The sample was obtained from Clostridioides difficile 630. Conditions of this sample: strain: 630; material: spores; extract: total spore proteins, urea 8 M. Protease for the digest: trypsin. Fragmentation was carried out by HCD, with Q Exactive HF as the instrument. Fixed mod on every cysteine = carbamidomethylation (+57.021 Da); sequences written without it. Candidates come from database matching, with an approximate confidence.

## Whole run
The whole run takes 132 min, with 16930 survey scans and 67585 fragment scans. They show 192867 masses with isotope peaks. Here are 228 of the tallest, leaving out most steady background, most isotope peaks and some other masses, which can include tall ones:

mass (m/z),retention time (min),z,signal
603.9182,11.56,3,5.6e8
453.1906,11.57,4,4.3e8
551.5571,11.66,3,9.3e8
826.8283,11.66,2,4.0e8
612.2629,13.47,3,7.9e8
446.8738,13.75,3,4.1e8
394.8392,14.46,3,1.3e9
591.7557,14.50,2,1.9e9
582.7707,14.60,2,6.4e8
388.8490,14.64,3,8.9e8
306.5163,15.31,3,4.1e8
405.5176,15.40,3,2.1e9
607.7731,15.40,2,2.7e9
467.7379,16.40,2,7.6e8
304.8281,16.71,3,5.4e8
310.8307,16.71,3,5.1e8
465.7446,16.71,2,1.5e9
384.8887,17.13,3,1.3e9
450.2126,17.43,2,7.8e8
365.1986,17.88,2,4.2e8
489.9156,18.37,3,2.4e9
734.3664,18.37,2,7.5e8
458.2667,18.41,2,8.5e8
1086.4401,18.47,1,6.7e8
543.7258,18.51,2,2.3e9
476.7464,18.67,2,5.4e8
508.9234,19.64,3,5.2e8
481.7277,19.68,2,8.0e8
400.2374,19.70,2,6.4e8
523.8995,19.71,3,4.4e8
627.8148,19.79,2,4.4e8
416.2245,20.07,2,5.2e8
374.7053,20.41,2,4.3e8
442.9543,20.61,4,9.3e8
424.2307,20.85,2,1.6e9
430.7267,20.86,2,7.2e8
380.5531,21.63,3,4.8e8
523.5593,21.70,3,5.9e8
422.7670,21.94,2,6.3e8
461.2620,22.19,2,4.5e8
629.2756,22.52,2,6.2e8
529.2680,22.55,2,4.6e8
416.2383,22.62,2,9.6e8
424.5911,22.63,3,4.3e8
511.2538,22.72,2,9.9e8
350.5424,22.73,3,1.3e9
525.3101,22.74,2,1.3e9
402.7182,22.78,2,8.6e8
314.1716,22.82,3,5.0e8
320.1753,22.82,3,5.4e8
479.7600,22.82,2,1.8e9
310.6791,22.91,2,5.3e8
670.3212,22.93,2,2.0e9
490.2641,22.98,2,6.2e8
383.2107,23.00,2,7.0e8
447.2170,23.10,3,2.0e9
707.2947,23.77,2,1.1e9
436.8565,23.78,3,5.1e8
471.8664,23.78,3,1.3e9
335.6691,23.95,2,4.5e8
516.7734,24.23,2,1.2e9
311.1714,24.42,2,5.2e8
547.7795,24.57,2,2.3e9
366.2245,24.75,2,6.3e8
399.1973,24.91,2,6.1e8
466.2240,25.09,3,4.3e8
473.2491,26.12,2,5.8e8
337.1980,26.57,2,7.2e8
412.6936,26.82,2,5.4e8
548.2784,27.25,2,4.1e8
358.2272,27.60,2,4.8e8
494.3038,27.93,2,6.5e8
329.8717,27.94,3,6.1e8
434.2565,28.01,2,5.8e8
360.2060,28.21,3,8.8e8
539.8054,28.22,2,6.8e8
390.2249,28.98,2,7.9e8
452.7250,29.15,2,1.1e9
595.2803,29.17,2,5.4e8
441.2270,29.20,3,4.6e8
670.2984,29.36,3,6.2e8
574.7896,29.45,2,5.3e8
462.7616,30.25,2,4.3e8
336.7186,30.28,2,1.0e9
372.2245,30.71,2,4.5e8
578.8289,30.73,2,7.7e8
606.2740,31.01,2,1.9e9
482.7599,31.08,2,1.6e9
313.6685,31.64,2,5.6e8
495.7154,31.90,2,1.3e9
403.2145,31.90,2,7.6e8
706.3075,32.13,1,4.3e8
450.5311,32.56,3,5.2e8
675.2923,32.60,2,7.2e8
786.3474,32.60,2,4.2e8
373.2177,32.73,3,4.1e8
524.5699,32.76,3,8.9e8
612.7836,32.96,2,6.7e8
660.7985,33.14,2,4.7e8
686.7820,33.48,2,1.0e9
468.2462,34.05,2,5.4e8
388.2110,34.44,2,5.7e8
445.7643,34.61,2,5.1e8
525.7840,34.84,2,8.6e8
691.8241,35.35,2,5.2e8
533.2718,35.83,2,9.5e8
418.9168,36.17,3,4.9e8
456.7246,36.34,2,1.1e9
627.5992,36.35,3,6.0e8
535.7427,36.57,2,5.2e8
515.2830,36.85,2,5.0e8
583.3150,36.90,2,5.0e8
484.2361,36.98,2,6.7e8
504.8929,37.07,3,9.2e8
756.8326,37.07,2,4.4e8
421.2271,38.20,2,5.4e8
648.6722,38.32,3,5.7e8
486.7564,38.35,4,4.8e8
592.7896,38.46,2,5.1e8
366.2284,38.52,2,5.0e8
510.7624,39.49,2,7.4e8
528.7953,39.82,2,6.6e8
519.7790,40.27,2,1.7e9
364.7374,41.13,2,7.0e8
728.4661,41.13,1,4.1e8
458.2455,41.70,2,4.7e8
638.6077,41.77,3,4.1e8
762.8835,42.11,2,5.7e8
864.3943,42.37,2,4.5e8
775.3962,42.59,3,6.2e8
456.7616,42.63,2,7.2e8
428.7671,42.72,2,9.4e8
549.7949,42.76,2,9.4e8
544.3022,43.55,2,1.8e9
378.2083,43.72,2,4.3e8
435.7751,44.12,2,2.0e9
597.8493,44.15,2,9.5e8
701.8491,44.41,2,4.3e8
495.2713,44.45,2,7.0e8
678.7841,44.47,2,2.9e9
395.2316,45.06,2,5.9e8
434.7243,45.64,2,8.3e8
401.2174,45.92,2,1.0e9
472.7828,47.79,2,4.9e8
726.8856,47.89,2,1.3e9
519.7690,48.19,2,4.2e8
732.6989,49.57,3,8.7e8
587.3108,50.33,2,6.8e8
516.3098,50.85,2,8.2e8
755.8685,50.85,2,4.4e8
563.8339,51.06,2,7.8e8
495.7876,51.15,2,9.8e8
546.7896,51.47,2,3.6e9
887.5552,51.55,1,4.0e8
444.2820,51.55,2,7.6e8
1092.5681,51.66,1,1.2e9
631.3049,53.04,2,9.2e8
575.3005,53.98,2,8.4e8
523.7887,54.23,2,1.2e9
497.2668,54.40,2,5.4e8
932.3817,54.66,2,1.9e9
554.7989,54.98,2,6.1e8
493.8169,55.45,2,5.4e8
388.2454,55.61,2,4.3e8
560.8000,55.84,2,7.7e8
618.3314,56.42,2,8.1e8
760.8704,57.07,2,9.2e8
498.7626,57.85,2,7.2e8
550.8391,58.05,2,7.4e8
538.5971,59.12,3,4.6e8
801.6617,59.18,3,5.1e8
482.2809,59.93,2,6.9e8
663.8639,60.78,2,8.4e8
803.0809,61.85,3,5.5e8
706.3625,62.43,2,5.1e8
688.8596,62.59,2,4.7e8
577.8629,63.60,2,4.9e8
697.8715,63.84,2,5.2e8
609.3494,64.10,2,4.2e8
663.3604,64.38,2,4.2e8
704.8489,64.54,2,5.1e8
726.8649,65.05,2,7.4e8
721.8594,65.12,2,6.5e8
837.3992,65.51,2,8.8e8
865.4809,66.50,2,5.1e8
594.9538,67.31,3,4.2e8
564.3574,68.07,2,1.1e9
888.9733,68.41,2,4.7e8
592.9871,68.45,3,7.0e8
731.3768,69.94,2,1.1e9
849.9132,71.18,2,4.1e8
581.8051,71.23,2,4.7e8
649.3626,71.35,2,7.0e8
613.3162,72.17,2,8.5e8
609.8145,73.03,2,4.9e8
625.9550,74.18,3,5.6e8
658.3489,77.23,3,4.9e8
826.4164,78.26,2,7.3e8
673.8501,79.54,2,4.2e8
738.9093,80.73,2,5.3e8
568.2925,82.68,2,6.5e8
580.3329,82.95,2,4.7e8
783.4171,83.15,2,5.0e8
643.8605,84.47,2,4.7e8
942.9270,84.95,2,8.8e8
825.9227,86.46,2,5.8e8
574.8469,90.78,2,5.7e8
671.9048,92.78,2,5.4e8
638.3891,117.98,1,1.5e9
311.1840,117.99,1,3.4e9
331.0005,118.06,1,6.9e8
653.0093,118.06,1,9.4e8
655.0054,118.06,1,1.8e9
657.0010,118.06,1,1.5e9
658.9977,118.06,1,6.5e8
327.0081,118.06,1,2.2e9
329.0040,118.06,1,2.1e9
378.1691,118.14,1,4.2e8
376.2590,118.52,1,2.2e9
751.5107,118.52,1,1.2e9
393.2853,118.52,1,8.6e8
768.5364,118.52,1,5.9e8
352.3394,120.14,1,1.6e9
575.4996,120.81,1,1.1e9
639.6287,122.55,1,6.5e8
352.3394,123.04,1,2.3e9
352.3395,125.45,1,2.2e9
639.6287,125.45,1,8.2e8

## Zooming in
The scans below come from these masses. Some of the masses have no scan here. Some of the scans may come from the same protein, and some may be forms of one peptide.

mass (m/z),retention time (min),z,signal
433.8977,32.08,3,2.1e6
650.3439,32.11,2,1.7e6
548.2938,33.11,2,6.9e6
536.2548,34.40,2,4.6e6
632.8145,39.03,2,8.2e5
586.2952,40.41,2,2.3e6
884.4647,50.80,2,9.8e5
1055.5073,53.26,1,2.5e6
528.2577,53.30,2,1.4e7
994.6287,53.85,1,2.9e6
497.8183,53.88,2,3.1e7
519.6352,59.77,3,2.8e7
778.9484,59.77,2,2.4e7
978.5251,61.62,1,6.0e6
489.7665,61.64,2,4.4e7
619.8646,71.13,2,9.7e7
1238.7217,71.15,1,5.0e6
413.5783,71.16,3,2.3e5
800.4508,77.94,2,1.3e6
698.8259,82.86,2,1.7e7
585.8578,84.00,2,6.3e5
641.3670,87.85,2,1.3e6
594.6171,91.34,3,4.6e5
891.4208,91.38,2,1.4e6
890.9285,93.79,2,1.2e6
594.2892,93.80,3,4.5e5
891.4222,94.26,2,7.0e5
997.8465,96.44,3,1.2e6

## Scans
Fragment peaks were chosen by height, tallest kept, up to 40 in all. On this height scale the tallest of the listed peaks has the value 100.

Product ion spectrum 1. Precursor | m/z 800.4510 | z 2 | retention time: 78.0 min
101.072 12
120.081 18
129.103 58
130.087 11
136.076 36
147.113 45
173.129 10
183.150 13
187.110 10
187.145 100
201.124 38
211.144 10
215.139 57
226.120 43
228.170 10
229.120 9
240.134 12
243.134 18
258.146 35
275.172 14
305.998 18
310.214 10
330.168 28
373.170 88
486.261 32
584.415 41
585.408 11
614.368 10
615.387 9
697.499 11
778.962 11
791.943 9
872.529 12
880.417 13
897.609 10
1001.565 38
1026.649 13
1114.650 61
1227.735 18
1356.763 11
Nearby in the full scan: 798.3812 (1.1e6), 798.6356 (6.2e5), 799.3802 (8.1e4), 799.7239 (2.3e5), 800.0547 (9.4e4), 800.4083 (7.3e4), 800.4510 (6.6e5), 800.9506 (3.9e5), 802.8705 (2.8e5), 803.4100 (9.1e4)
Best match: (carb)-SIEIIEKENLLQK [85%]
Protein: 4-aminobutyrate aminotransferase (gabT, Q185U6)
Matched peaks:
- 101.072: immonium Q
- 129.103: y1-H2O
- 130.087: y1-NH3
- 147.113: y1
- 215.139: int. IE-CO
- 226.120: b2-H2O
- 243.134: int. IE
- 258.146: y2-NH3
- 275.172: y2
- 373.170: b3
- 486.261: b4
- 614.368: y10²⁺
- 615.387: y5
- 791.943: parent-NH3²⁺
- 872.529: y7
- 1001.565: y8
- 1114.650: y9
- 1227.735: y10
- 1356.763: y11

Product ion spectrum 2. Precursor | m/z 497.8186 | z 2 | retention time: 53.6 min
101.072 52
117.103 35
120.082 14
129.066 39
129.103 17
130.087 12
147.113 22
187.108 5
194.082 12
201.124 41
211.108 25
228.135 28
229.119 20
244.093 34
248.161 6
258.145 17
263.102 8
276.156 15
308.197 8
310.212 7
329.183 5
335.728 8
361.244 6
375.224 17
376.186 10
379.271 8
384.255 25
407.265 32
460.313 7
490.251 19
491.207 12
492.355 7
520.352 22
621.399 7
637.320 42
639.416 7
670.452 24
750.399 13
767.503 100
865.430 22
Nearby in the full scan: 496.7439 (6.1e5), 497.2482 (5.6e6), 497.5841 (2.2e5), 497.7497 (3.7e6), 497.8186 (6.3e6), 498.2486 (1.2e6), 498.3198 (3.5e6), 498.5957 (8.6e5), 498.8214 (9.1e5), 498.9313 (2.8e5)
Best match: VQPPLVITK [99%]
Protein: 4-aminobutyrate aminotransferase (gabT, Q185U6)
Matched peaks:
- 101.072: immonium Q
- 129.103: y1-H2O
- 130.087: y1-NH3
- 147.113: y1
- 211.108: b2-NH3
- 228.135: b2
- 248.161: y2
- 308.197: int. PPL
- 310.212: int. PLV
- 335.728: y6²⁺
- 361.244: y3
- 384.255: y7²⁺
- 407.265: int. PPLV
- 460.313: y4
- 520.352: int. PPLVI
- 621.399: int. PPLVIT
- 670.452: y6
- 767.503: y7
Probable co-eluting peptide: GADLFDVEK (2+), giving b2 129.066, b3 244.093, y2 276.156, y3 375.224, y4 490.251, y5 637.320, y6 750.399, y7 865.430

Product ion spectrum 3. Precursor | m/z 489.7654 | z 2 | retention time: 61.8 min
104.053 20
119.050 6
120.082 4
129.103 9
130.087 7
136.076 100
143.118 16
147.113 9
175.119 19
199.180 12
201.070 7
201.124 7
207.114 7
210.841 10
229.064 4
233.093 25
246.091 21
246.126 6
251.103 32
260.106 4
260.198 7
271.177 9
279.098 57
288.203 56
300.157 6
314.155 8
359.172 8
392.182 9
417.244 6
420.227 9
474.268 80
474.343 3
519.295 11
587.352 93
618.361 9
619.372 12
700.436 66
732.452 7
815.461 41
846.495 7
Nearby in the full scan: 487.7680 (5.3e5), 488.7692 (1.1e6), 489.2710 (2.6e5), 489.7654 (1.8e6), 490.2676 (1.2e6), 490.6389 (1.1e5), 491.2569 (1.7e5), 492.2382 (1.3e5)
Best match: YDIIGEIR [99%]
Protein: 4-aminobutyrate aminotransferase (gabT, Q185U6)
Matched peaks:
- 136.076: immonium Y
- 175.119: y1
- 251.103: a2
- 271.177: y2-NH3
- 279.098: b2
- 288.203: y2
- 300.157: int. IGE
- 392.182: b3
- 417.244: y3
- 474.268: y4
- 587.352: y5
- 700.436: y6
- 815.461: y7
Probable co-eluting peptide: MNIVVCLK (2+), giving y1 147.113, b2 246.091, y2 260.198, b3 359.172, y3 420.227, y4 519.295, y5 618.361

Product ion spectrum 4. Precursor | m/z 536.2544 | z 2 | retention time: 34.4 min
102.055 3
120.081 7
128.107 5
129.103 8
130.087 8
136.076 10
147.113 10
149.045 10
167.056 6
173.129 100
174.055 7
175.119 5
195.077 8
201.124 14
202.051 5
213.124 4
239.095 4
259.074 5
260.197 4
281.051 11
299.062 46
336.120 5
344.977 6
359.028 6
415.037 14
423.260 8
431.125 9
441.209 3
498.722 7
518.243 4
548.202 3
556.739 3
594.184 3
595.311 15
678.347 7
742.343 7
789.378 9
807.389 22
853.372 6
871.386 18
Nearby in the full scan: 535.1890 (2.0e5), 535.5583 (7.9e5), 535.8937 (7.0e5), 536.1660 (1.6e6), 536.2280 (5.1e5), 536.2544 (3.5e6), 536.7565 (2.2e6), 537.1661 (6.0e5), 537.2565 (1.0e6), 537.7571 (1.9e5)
Best match: SIEM(ox)GDYIK [99%]
Protein: 4-aminobutyrate aminotransferase (gabT, Q185U6)
Matched peaks:
- 102.055: immonium E
- 129.103: y1-H2O
- 130.087: y1-NH3
- 136.076: immonium Y
- 147.113: y1
- 173.129: a2
- 201.124: b2
- 260.197: y2
- 336.120: int. GDY
- 423.260: y3
- 595.311: y5
- 678.347: y6-CH4SO
- 742.343: y6
- 807.389: y7-CH4SO
- 853.372: y7-H2O
- 871.386: y7

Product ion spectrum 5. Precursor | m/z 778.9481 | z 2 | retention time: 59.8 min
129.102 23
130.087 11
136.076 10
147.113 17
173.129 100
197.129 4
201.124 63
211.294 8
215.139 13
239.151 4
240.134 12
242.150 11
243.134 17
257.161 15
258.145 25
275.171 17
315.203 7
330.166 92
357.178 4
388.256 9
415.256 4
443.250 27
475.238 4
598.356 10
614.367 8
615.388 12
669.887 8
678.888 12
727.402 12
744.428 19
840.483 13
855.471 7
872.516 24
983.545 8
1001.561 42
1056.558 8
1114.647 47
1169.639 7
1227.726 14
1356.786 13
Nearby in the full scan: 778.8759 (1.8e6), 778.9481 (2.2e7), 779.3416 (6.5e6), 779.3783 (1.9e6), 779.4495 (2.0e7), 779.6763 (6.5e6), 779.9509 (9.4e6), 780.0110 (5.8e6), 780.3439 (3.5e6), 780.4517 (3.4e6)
Relative to scan 1, this peptide measures about 43.01 Da lighter. Shared peaks include scan 1's y2, y5, y7, y8, y9, y10, y10²⁺ and y11. Moved by the same mass: that scan's b3 to 330.166, b4 to 443.250.
Best match: SIEIIEKENLLQK [99%]
Protein: 4-aminobutyrate aminotransferase (gabT, Q185U6)
Matched peaks:
- 129.102: y1-H2O
- 130.087: y1-NH3
- 147.113: y1
- 173.129: a2
- 201.124: b2
- 215.139: int. IE-CO
- 242.150: int. LQ
- 243.134: int. IE
- 257.161: y2-H2O
- 258.145: y2-NH3
- 275.171: y2
- 330.166: b3
- 357.178: int. ENL
- 388.256: y3
- 415.256: a4
- 443.250: b4
- 598.356: y5-NH3
- 614.367: y10²⁺
- 615.388: y5
- 669.887: y11-H2O²⁺
- 678.888: y11²⁺
- 727.402: y6-NH3
- 744.428: y6
- 872.516: y7
- 983.545: y8-H2O
- 1001.561: y8
- 1056.558: b9
- 1114.647: y9
- 1169.639: b10
- 1227.726: y10
- 1356.786: y11

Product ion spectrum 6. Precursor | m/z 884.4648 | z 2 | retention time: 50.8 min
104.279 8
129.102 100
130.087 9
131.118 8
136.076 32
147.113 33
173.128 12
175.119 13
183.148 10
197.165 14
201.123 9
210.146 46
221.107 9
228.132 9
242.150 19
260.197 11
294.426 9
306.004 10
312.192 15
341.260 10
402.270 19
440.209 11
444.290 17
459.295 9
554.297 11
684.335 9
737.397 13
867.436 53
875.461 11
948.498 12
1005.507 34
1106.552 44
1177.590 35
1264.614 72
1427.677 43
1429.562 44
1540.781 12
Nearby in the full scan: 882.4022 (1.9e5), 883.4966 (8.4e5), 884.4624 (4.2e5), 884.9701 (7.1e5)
Best match: KVLYSATGSACIDAAIK [99%]
Protein: 4-aminobutyrate aminotransferase (gabT, Q185U6)
Matched peaks:
- 129.102: y1-H2O
- 130.087: y1-NH3
- 136.076: immonium Y
- 147.113: y1
- 260.197: y2
- 341.260: b3
- 402.270: y4
- 875.461: parent-H2O²⁺
- 948.498: y9
- 1005.507: y10
- 1106.552: y11
- 1177.590: y12
- 1264.614: y13
- 1427.677: y14
- 1540.781: y15

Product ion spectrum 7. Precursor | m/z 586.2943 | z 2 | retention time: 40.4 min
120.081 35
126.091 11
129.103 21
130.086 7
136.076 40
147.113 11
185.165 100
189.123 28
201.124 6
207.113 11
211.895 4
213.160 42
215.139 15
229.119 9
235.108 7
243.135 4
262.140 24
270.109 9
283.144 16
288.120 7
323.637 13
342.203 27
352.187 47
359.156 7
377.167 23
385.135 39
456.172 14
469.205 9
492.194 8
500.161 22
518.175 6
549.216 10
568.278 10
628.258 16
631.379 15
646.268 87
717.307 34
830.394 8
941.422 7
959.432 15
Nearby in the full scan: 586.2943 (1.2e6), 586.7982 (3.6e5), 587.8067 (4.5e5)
Best match: LVEIAPGDN(deam)DK [99%]
Protein: 4-aminobutyrate aminotransferase (gabT, Q185U6)
Matched peaks:
- 129.103: y1-H2O
- 130.086: y1-NH3
- 147.113: y1
- 185.165: a2
- 201.124: int. VE-CO
- 213.160: b2
- 215.139: int. EI-CO
- 229.119: int. VE
- 243.135: int. EI
- 262.140: y2
- 270.109: int. PGD
- 323.637: y6²⁺
- 342.203: b3
- 359.156: y7²⁺
- 377.167: y3
- 385.135: int. PGDN(deam)
- 492.194: y4
- 500.161: int. PGDN(deam)D
- 549.216: y5
- 628.258: y6-H2O
- 646.268: y6
- 717.307: y7
- 830.394: y8
- 941.422: y9-H2O
- 959.432: y9

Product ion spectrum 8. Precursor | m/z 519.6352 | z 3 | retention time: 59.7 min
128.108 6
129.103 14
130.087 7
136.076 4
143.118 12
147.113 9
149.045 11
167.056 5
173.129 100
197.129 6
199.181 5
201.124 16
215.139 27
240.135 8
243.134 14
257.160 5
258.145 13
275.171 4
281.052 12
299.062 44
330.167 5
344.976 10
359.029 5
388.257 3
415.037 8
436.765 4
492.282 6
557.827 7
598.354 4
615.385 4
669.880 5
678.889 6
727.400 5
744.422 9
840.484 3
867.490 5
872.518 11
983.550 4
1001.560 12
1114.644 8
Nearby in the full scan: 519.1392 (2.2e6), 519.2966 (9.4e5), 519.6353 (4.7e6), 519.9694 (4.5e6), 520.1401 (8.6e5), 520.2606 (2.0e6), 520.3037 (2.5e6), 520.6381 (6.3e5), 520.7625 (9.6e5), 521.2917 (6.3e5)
The same neutral mass as scan 5, in a different charge state and at about the same time. Recurring here: that scan's y2, y3, y5, y6, y7, y8, y9 and y11²⁺.
Best match: SIEIIEKENLLQK [99%]
Protein: 4-aminobutyrate aminotransferase (gabT, Q185U6)
Matched peaks:
- 129.103: y1-H2O
- 130.087: y1-NH3
- 147.113: y1
- 173.129: a2
- 201.124: b2
- 215.139: int. IE-CO
- 243.134: int. IE
- 257.160: y2-H2O
- 258.145: y2-NH3
- 275.171: y2
- 330.167: b3
- 388.257: y3
- 436.765: y7²⁺
- 492.282: y8-H2O²⁺
- 557.827: y9²⁺
- 598.354: y5-NH3
- 615.385: y5
- 669.880: y11-H2O²⁺
- 678.889: y11²⁺
- 727.400: y6-NH3
- 744.422: y6
- 872.518: y7
- 983.550: y8-H2O
- 1001.560: y8
- 1114.644: y9

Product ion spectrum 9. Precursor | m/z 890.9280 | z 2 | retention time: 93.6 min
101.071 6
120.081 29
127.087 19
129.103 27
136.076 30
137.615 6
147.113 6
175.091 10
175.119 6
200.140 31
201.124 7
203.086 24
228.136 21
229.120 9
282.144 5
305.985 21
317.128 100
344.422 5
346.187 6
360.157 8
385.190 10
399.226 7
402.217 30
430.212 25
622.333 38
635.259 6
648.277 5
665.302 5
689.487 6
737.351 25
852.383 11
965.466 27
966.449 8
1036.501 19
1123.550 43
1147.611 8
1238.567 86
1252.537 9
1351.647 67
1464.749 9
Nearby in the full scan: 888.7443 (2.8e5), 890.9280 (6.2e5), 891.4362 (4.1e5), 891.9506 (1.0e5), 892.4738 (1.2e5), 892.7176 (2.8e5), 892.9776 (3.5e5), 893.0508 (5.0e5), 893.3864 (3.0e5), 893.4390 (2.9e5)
Best match: AMNIIDSAIDDYLNGR [99%]
Protein: 4-aminobutyrate aminotransferase (gabT, Q185U6)
Matched peaks:
- 136.076: immonium Y
- 175.091: a2
- 175.119: y1
- 200.140: int. NI-CO
- 201.124: int. ID-CO
- 203.086: b2
- 228.136: int. NI
- 229.120: int. ID
- 317.128: b3
- 346.187: y3
- 402.217: a4
- 430.212: b4
- 622.333: y5
- 737.351: y6
- 852.383: y7
- 965.466: y8
- 1036.501: y9
- 1123.550: y10
- 1238.567: y11
- 1351.647: y12
- 1464.749: y13

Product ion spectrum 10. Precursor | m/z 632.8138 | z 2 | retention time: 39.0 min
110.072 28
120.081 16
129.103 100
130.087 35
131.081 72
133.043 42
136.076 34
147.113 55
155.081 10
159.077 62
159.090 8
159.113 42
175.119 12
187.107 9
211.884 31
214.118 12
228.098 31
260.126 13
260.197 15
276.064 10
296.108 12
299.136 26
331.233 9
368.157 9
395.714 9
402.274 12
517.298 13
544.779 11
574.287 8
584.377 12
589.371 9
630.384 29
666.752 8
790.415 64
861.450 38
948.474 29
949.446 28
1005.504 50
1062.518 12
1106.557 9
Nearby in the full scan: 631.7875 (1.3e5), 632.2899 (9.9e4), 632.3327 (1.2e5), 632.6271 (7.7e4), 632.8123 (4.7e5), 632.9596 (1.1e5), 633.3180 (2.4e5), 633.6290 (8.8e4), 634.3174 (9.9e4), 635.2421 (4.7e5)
Against scan 6, this peptide measures about 503.30 Da lighter. Recurring here: scan 6's y1, y2, y4, y10 and y11.
Best match: SATGSACIDAAIK [99%]
Protein: 4-aminobutyrate aminotransferase (gabT, Q185U6)
Matched peaks:
- 129.103: y1-H2O
- 130.087: y1-NH3
- 131.081: a2
- 133.043: immonium C(cam)
- 147.113: y1
- 159.077: b2
- 260.126: b3
- 260.197: y2
- 299.136: b4-H2O
- 331.233: y3
- 395.714: y7²⁺
- 402.274: y4
- 517.298: y5
- 544.779: y11-H2O²⁺
- 630.384: y6
- 790.415: y7
- 861.450: y8
- 948.474: y9
- 1005.504: y10
- 1106.557: y11

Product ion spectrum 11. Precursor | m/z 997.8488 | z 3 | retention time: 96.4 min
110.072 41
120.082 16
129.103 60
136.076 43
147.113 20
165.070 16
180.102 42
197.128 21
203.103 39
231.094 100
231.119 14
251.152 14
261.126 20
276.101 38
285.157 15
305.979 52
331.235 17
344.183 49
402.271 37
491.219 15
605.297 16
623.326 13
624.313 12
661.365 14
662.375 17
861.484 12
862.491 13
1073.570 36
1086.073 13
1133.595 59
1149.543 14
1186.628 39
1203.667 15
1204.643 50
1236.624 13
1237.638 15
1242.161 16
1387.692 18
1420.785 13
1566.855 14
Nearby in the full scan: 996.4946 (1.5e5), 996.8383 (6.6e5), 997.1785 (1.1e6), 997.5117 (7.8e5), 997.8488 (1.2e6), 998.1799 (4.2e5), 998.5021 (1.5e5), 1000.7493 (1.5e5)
Best match: TEIM(ox)QSLDAPAHLFTLAGNTTVCVAALK picked at isotope +3 [90%]
Protein: 4-aminobutyrate aminotransferase (gabT, Q185U6)
Matched peaks:
- 110.072: immonium H
- 120.082: immonium F
- 129.103: y1-H2O
- 147.113: y1
- 203.103: a2
- 231.094: b2
- 251.152: int. HL
- 261.126: int. IM(ox)
- 276.101: int. M(ox)Q
- 331.235: y3
- 344.183: b3
- 402.271: y4
- 491.219: b4
- 661.365: y6
- 662.375: y6 iso1
- 861.484: y8
- 862.491: y8 iso1
- 1133.595: y11
- 1186.628: y12-H2O
- 1204.643: y12

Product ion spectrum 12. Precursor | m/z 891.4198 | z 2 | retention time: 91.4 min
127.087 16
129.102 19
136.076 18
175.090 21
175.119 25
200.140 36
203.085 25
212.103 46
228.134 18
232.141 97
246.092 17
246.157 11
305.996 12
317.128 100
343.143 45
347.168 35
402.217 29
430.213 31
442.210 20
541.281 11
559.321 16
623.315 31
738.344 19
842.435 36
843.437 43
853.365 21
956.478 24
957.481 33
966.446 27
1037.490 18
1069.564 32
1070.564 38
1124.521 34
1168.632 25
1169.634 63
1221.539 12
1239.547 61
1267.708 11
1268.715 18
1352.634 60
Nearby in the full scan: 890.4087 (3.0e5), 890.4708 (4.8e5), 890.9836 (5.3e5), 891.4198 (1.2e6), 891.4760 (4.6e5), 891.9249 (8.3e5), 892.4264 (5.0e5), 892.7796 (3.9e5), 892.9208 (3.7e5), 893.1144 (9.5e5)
Against scan 9, the neutral mass is about 0.98 Da heavier. Recurring here: that scan's b2, b3, b4 and y1. Moved by the same mass: scan 9's y3 to 347.168, y5 to 623.315, y6 to 738.344, y7 to 853.365, y8 to 966.446.
Best match: AMNIIDSAIDDYLN(deam)GR [99%]
Protein: 4-aminobutyrate aminotransferase (gabT, Q185U6)
Matched peaks:
- 136.076: immonium Y
- 175.090: a2
- 175.119: y1
- 200.140: int. NI-CO
- 203.085: b2
- 228.134: int. NI
- 232.141: y2
- 246.092: int. MN
- 317.128: b3
- 347.168: y3
- 402.217: a4
- 430.213: b4
- 623.315: y5
- 738.344: y6
- 853.365: y7
- 966.446: y8
- 1037.490: y9
- 1124.521: y10
- 1221.539: y11-H2O
- 1239.547: y11
- 1352.634: y12

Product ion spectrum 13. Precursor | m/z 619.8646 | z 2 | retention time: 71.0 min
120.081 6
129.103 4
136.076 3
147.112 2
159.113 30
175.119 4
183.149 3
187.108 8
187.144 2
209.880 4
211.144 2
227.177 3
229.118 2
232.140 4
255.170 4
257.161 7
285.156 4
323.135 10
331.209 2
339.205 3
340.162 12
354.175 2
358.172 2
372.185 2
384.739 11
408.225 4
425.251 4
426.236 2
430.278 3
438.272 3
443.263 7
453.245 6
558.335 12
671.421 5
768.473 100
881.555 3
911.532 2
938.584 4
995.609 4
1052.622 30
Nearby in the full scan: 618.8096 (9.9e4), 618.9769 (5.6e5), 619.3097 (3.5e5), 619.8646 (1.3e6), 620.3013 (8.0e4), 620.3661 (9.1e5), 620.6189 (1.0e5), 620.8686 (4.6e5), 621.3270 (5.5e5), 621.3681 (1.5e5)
Best match: SVGGGLPLGAVVGR [99%]
Protein: 4-aminobutyrate aminotransferase (gabT, Q185U6)
Matched peaks:
- 159.113: a2
- 175.119: y1
- 183.149: int. LP-CO
- 187.108: b2
- 211.144: int. LP
- 232.140: y2
- 285.156: int. GGGL
- 331.209: y3
- 339.205: int. PLGA
- 340.162: b5-H2O
- 358.172: b5
- 384.739: y8²⁺
- 430.278: y4
- 438.272: int. PLGAV
- 453.245: b6-H2O
- 558.335: y6
- 671.421: y7
- 768.473: y8
- 881.555: y9
- 938.584: y10
- 995.609: y11
- 1052.622: y12

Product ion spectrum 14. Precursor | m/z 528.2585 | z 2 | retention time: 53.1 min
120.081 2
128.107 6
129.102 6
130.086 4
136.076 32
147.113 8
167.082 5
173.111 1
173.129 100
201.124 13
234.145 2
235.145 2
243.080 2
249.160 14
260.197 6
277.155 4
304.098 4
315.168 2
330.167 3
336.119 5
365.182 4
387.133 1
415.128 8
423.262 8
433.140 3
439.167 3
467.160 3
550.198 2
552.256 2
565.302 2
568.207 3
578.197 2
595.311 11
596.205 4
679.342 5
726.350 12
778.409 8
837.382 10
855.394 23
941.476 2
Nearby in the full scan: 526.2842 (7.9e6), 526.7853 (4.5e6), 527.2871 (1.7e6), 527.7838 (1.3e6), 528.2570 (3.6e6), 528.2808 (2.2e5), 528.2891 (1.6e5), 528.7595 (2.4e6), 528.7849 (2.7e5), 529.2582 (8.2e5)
Relative to scan 4, the neutral mass is about 15.99 Da lighter. Shared peaks include scan 4's b2, y1, y2, y3 and y5. Moved by the same mass: scan 4's y6 to 726.350, y7 to 855.394.
Best match: SIEMGDYIK [99%]
Protein: 4-aminobutyrate aminotransferase (gabT, Q185U6)
Matched peaks:
- 129.102: y1-H2O
- 130.086: y1-NH3
- 136.076: immonium Y
- 147.113: y1
- 173.129: a2
- 201.124: b2
- 249.160: int. YI-CO
- 260.197: y2
- 277.155: int. YI
- 304.098: int. MGD
- 330.167: b3
- 336.119: int. GDY
- 423.262: y3
- 433.140: int. EMGD
- 467.160: int. MGDY
- 595.311: y5
- 726.350: y6
- 837.382: y7-H2O
- 855.394: y7

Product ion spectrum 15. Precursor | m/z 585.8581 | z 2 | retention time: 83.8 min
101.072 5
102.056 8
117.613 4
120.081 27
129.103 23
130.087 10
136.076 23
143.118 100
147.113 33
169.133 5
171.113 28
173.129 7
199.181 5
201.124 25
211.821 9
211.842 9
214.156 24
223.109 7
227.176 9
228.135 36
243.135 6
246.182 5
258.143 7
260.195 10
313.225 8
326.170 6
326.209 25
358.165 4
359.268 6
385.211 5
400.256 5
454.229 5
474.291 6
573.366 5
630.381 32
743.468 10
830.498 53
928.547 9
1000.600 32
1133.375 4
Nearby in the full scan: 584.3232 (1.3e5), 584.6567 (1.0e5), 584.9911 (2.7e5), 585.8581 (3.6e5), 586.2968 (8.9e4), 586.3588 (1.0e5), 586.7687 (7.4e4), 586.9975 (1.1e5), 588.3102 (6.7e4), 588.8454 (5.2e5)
Best match: GIGLSIGVDIVK [99%]
Protein: 4-aminobutyrate aminotransferase (gabT, Q185U6)
Matched peaks:
- 129.103: y1-H2O
- 130.087: y1-NH3
- 143.118: a2
- 147.113: y1
- 171.113: b2
- 173.129: int. LS-CO
- 201.124: int. LS
- 228.135: b3
- 246.182: y2
- 258.143: int. GLS
- 359.268: y3
- 385.211: int. IGVD
- 474.291: y4
- 573.366: y5
- 630.381: y6
- 743.468: y7
- 830.498: y8
- 1000.600: y10

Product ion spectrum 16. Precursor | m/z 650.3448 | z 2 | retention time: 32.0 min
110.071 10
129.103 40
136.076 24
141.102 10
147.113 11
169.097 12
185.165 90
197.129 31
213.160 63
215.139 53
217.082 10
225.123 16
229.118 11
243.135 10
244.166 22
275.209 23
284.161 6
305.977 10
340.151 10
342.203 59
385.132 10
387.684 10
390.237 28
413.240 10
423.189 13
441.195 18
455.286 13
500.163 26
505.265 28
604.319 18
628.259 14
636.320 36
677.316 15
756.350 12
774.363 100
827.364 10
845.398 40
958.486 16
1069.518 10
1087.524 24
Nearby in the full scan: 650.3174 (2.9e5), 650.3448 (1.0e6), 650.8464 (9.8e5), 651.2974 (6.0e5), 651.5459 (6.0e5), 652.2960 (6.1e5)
Relative to scan 7, the neutral mass is about 128.10 Da heavier. Shared peaks include that scan's b2, b3 and y1. Shifted by that mass, divided by the ion's charge: scan 7's y2 to 390.237 (y3 here), y3 to 505.265 (y4 here), y5 to 677.316 (y6 here), y6 to 774.363 (y7 here), y6²⁺ to 387.684 (y7²⁺ here).
Best match: LVEIAPGDN(deam)DKK [99%]
Protein: 4-aminobutyrate aminotransferase (gabT, Q185U6)
Matched peaks:
- 129.103: y1-H2O
- 141.102: int. AP-CO
- 147.113: y1
- 169.097: int. AP
- 185.165: a2
- 213.160: b2
- 215.139: int. EI-CO
- 225.123: int. EI-H2O
- 229.118: int. VE
- 243.135: int. EI
- 275.209: y2
- 342.203: b3
- 387.684: y7²⁺
- 390.237: y3
- 413.240: int. VEIA
- 455.286: b4
- 500.163: int. PGDN(deam)D
- 505.265: y4
- 628.259: int. PGDN(deam)DK
- 677.316: y6
- 756.350: y7-H2O
- 774.363: y7
- 845.398: y8
- 958.486: y9
- 1069.518: y10-H2O
- 1087.524: y10

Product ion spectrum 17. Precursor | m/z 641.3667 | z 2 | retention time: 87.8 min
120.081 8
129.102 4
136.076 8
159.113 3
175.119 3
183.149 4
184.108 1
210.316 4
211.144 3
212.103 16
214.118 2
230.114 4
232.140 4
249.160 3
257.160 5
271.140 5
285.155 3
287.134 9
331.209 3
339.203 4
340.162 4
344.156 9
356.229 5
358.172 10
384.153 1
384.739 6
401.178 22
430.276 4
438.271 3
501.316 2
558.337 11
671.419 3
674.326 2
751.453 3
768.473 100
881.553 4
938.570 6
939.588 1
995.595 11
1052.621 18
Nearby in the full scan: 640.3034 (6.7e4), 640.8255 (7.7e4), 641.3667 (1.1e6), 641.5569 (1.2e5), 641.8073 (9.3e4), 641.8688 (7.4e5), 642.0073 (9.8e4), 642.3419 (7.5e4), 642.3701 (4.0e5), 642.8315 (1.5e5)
Relative to scan 13, the neutral mass is about 43.00 Da heavier. The peaks in common include that scan's y6, y7, y8, y8²⁺, y9, y10, y11 and y12. Moved by the same mass: scan 13's b2 to 230.114, b5 to 401.178.
Best match: (carb)-SVGGGLPLGAVVGR [90%]
Protein: 4-aminobutyrate aminotransferase (gabT, Q185U6)
Matched peaks:
- 175.119: y1
- 183.149: int. LP-CO
- 211.144: int. LP
- 212.103: b2-H2O
- 214.118: int. VGG
- 230.114: b2
- 232.140: y2
- 271.140: int. VGGG
- 285.155: int. GGGL
- 287.134: b3
- 331.209: y3
- 339.203: int. PLGA
- 344.156: b4
- 384.739: y8²⁺
- 401.178: b5
- 430.276: y4
- 438.271: int. PLGAV
- 501.316: y5
- 558.337: y6
- 671.419: y7
- 751.453: y8-NH3
- 768.473: y8
- 881.553: y9
- 938.570: y10
- 995.595: y11
- 1052.621: y12

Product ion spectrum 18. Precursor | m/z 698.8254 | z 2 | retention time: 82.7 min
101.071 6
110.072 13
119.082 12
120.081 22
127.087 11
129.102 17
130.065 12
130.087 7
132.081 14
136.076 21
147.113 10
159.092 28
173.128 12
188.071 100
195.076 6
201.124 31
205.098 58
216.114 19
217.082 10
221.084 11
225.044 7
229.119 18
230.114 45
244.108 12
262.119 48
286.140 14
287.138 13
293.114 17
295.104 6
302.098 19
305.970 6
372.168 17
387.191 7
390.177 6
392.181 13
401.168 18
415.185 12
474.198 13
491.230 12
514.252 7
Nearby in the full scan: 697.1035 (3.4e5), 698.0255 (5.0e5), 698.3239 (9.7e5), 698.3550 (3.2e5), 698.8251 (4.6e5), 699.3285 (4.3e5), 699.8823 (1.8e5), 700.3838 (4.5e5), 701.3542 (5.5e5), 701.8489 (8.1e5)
Best match: IGDEVYEVTQGW picked at isotope +1 [99%]
Protein: 4-aminobutyrate aminotransferase (gabT, Q185U6)
Matched peaks:
- 101.071: immonium Q
- 136.076: immonium Y
- 159.092: immonium W
- 205.098: y1
- 244.108: y2-H2O
- 262.119: y2
- 286.140: b3
- 287.138: int. TQG
- 302.098: int. GDE
- 372.168: y3-H2O
- 387.191: a4
- 390.177: y3
- 392.181: int. EVY
- 401.168: int. GDEV
- 415.185: b4
- 474.198: y4-NH3
- 491.230: y4
- 514.252: b5

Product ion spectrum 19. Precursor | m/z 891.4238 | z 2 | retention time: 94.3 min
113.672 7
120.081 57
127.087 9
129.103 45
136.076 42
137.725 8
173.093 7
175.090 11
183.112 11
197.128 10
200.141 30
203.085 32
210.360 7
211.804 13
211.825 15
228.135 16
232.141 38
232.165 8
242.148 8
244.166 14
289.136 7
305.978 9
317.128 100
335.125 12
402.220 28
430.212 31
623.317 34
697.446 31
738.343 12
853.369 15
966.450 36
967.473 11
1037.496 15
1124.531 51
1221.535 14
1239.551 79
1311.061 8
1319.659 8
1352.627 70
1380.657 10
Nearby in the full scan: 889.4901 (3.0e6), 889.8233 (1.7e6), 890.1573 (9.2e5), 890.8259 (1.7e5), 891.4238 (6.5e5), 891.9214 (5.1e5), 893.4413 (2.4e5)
The same precursor as scan 12, but 3 min later. Recurring here: that scan's y5, y6, y7, y8, y9, y10, y11 and y12.
Best match: AMNIIDSAIDDYLN(deam)GR [98%]
Protein: 4-aminobutyrate aminotransferase (gabT, Q185U6)
Matched peaks:
- 136.076: immonium Y
- 175.090: a2
- 200.141: int. NI-CO
- 203.085: b2
- 228.135: int. NI
- 232.141: y2
- 289.136: a3
- 317.128: b3
- 402.220: a4
- 430.212: b4
- 623.317: y5
- 738.343: y6
- 853.369: y7
- 966.450: y8
- 1037.496: y9
- 1124.531: y10
- 1221.535: y11-H2O
- 1239.551: y11
- 1352.627: y12

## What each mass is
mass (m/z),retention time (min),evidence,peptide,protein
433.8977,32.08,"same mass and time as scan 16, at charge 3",LVEIAPGDN(deam)DKK,gabT
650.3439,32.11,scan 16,LVEIAPGDN(deam)DKK,gabT
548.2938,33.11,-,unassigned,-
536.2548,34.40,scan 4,SIEM(ox)GDYIK,gabT
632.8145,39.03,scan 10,SATGSACIDAAIK,gabT
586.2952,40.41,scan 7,LVEIAPGDN(deam)DK,gabT
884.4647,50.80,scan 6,KVLYSATGSACIDAAIK,gabT
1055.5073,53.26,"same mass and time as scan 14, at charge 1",SIEMGDYIK,gabT
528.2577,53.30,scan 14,SIEMGDYIK,gabT
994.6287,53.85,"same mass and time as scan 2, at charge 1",VQPPLVITK,gabT
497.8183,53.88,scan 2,VQPPLVITK,gabT
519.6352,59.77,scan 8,SIEIIEKENLLQK,gabT
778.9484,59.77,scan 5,SIEIIEKENLLQK,gabT
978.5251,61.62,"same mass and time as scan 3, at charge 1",YDIIGEIR,gabT
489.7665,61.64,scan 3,YDIIGEIR,gabT
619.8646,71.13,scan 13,SVGGGLPLGAVVGR,gabT
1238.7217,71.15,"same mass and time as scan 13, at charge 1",SVGGGLPLGAVVGR,gabT
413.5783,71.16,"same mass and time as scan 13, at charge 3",SVGGGLPLGAVVGR,gabT
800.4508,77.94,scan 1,(carb)-SIEIIEKENLLQK,gabT
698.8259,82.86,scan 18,IGDEVYEVTQGW picked at isotope +1,gabT
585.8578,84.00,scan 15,GIGLSIGVDIVK,gabT
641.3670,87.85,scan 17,(carb)-SVGGGLPLGAVVGR,gabT
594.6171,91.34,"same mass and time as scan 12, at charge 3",AMNIIDSAIDDYLN(deam)GR,gabT
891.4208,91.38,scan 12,AMNIIDSAIDDYLN(deam)GR,gabT
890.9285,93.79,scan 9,AMNIIDSAIDDYLNGR,gabT
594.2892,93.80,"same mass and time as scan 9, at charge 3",AMNIIDSAIDDYLNGR,gabT
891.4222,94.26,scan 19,AMNIIDSAIDDYLN(deam)GR,gabT
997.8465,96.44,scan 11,TEIM(ox)QSLDAPAHLFTLAGNTTVCVAALK picked at isotope +3,gabT

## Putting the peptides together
- Scans 1, 2, 3, 4, 5, 6, 7, 8, 9, 10, 11, 12, 13, 14, 15, 16, 17, 18 and 19: 13 peptides of 4-aminobutyrate aminotransferase (gabT, Q185U6). These scans cover residues 98-125, 272-335, 345-364, 400-408 and 414-441 of its 441 residues.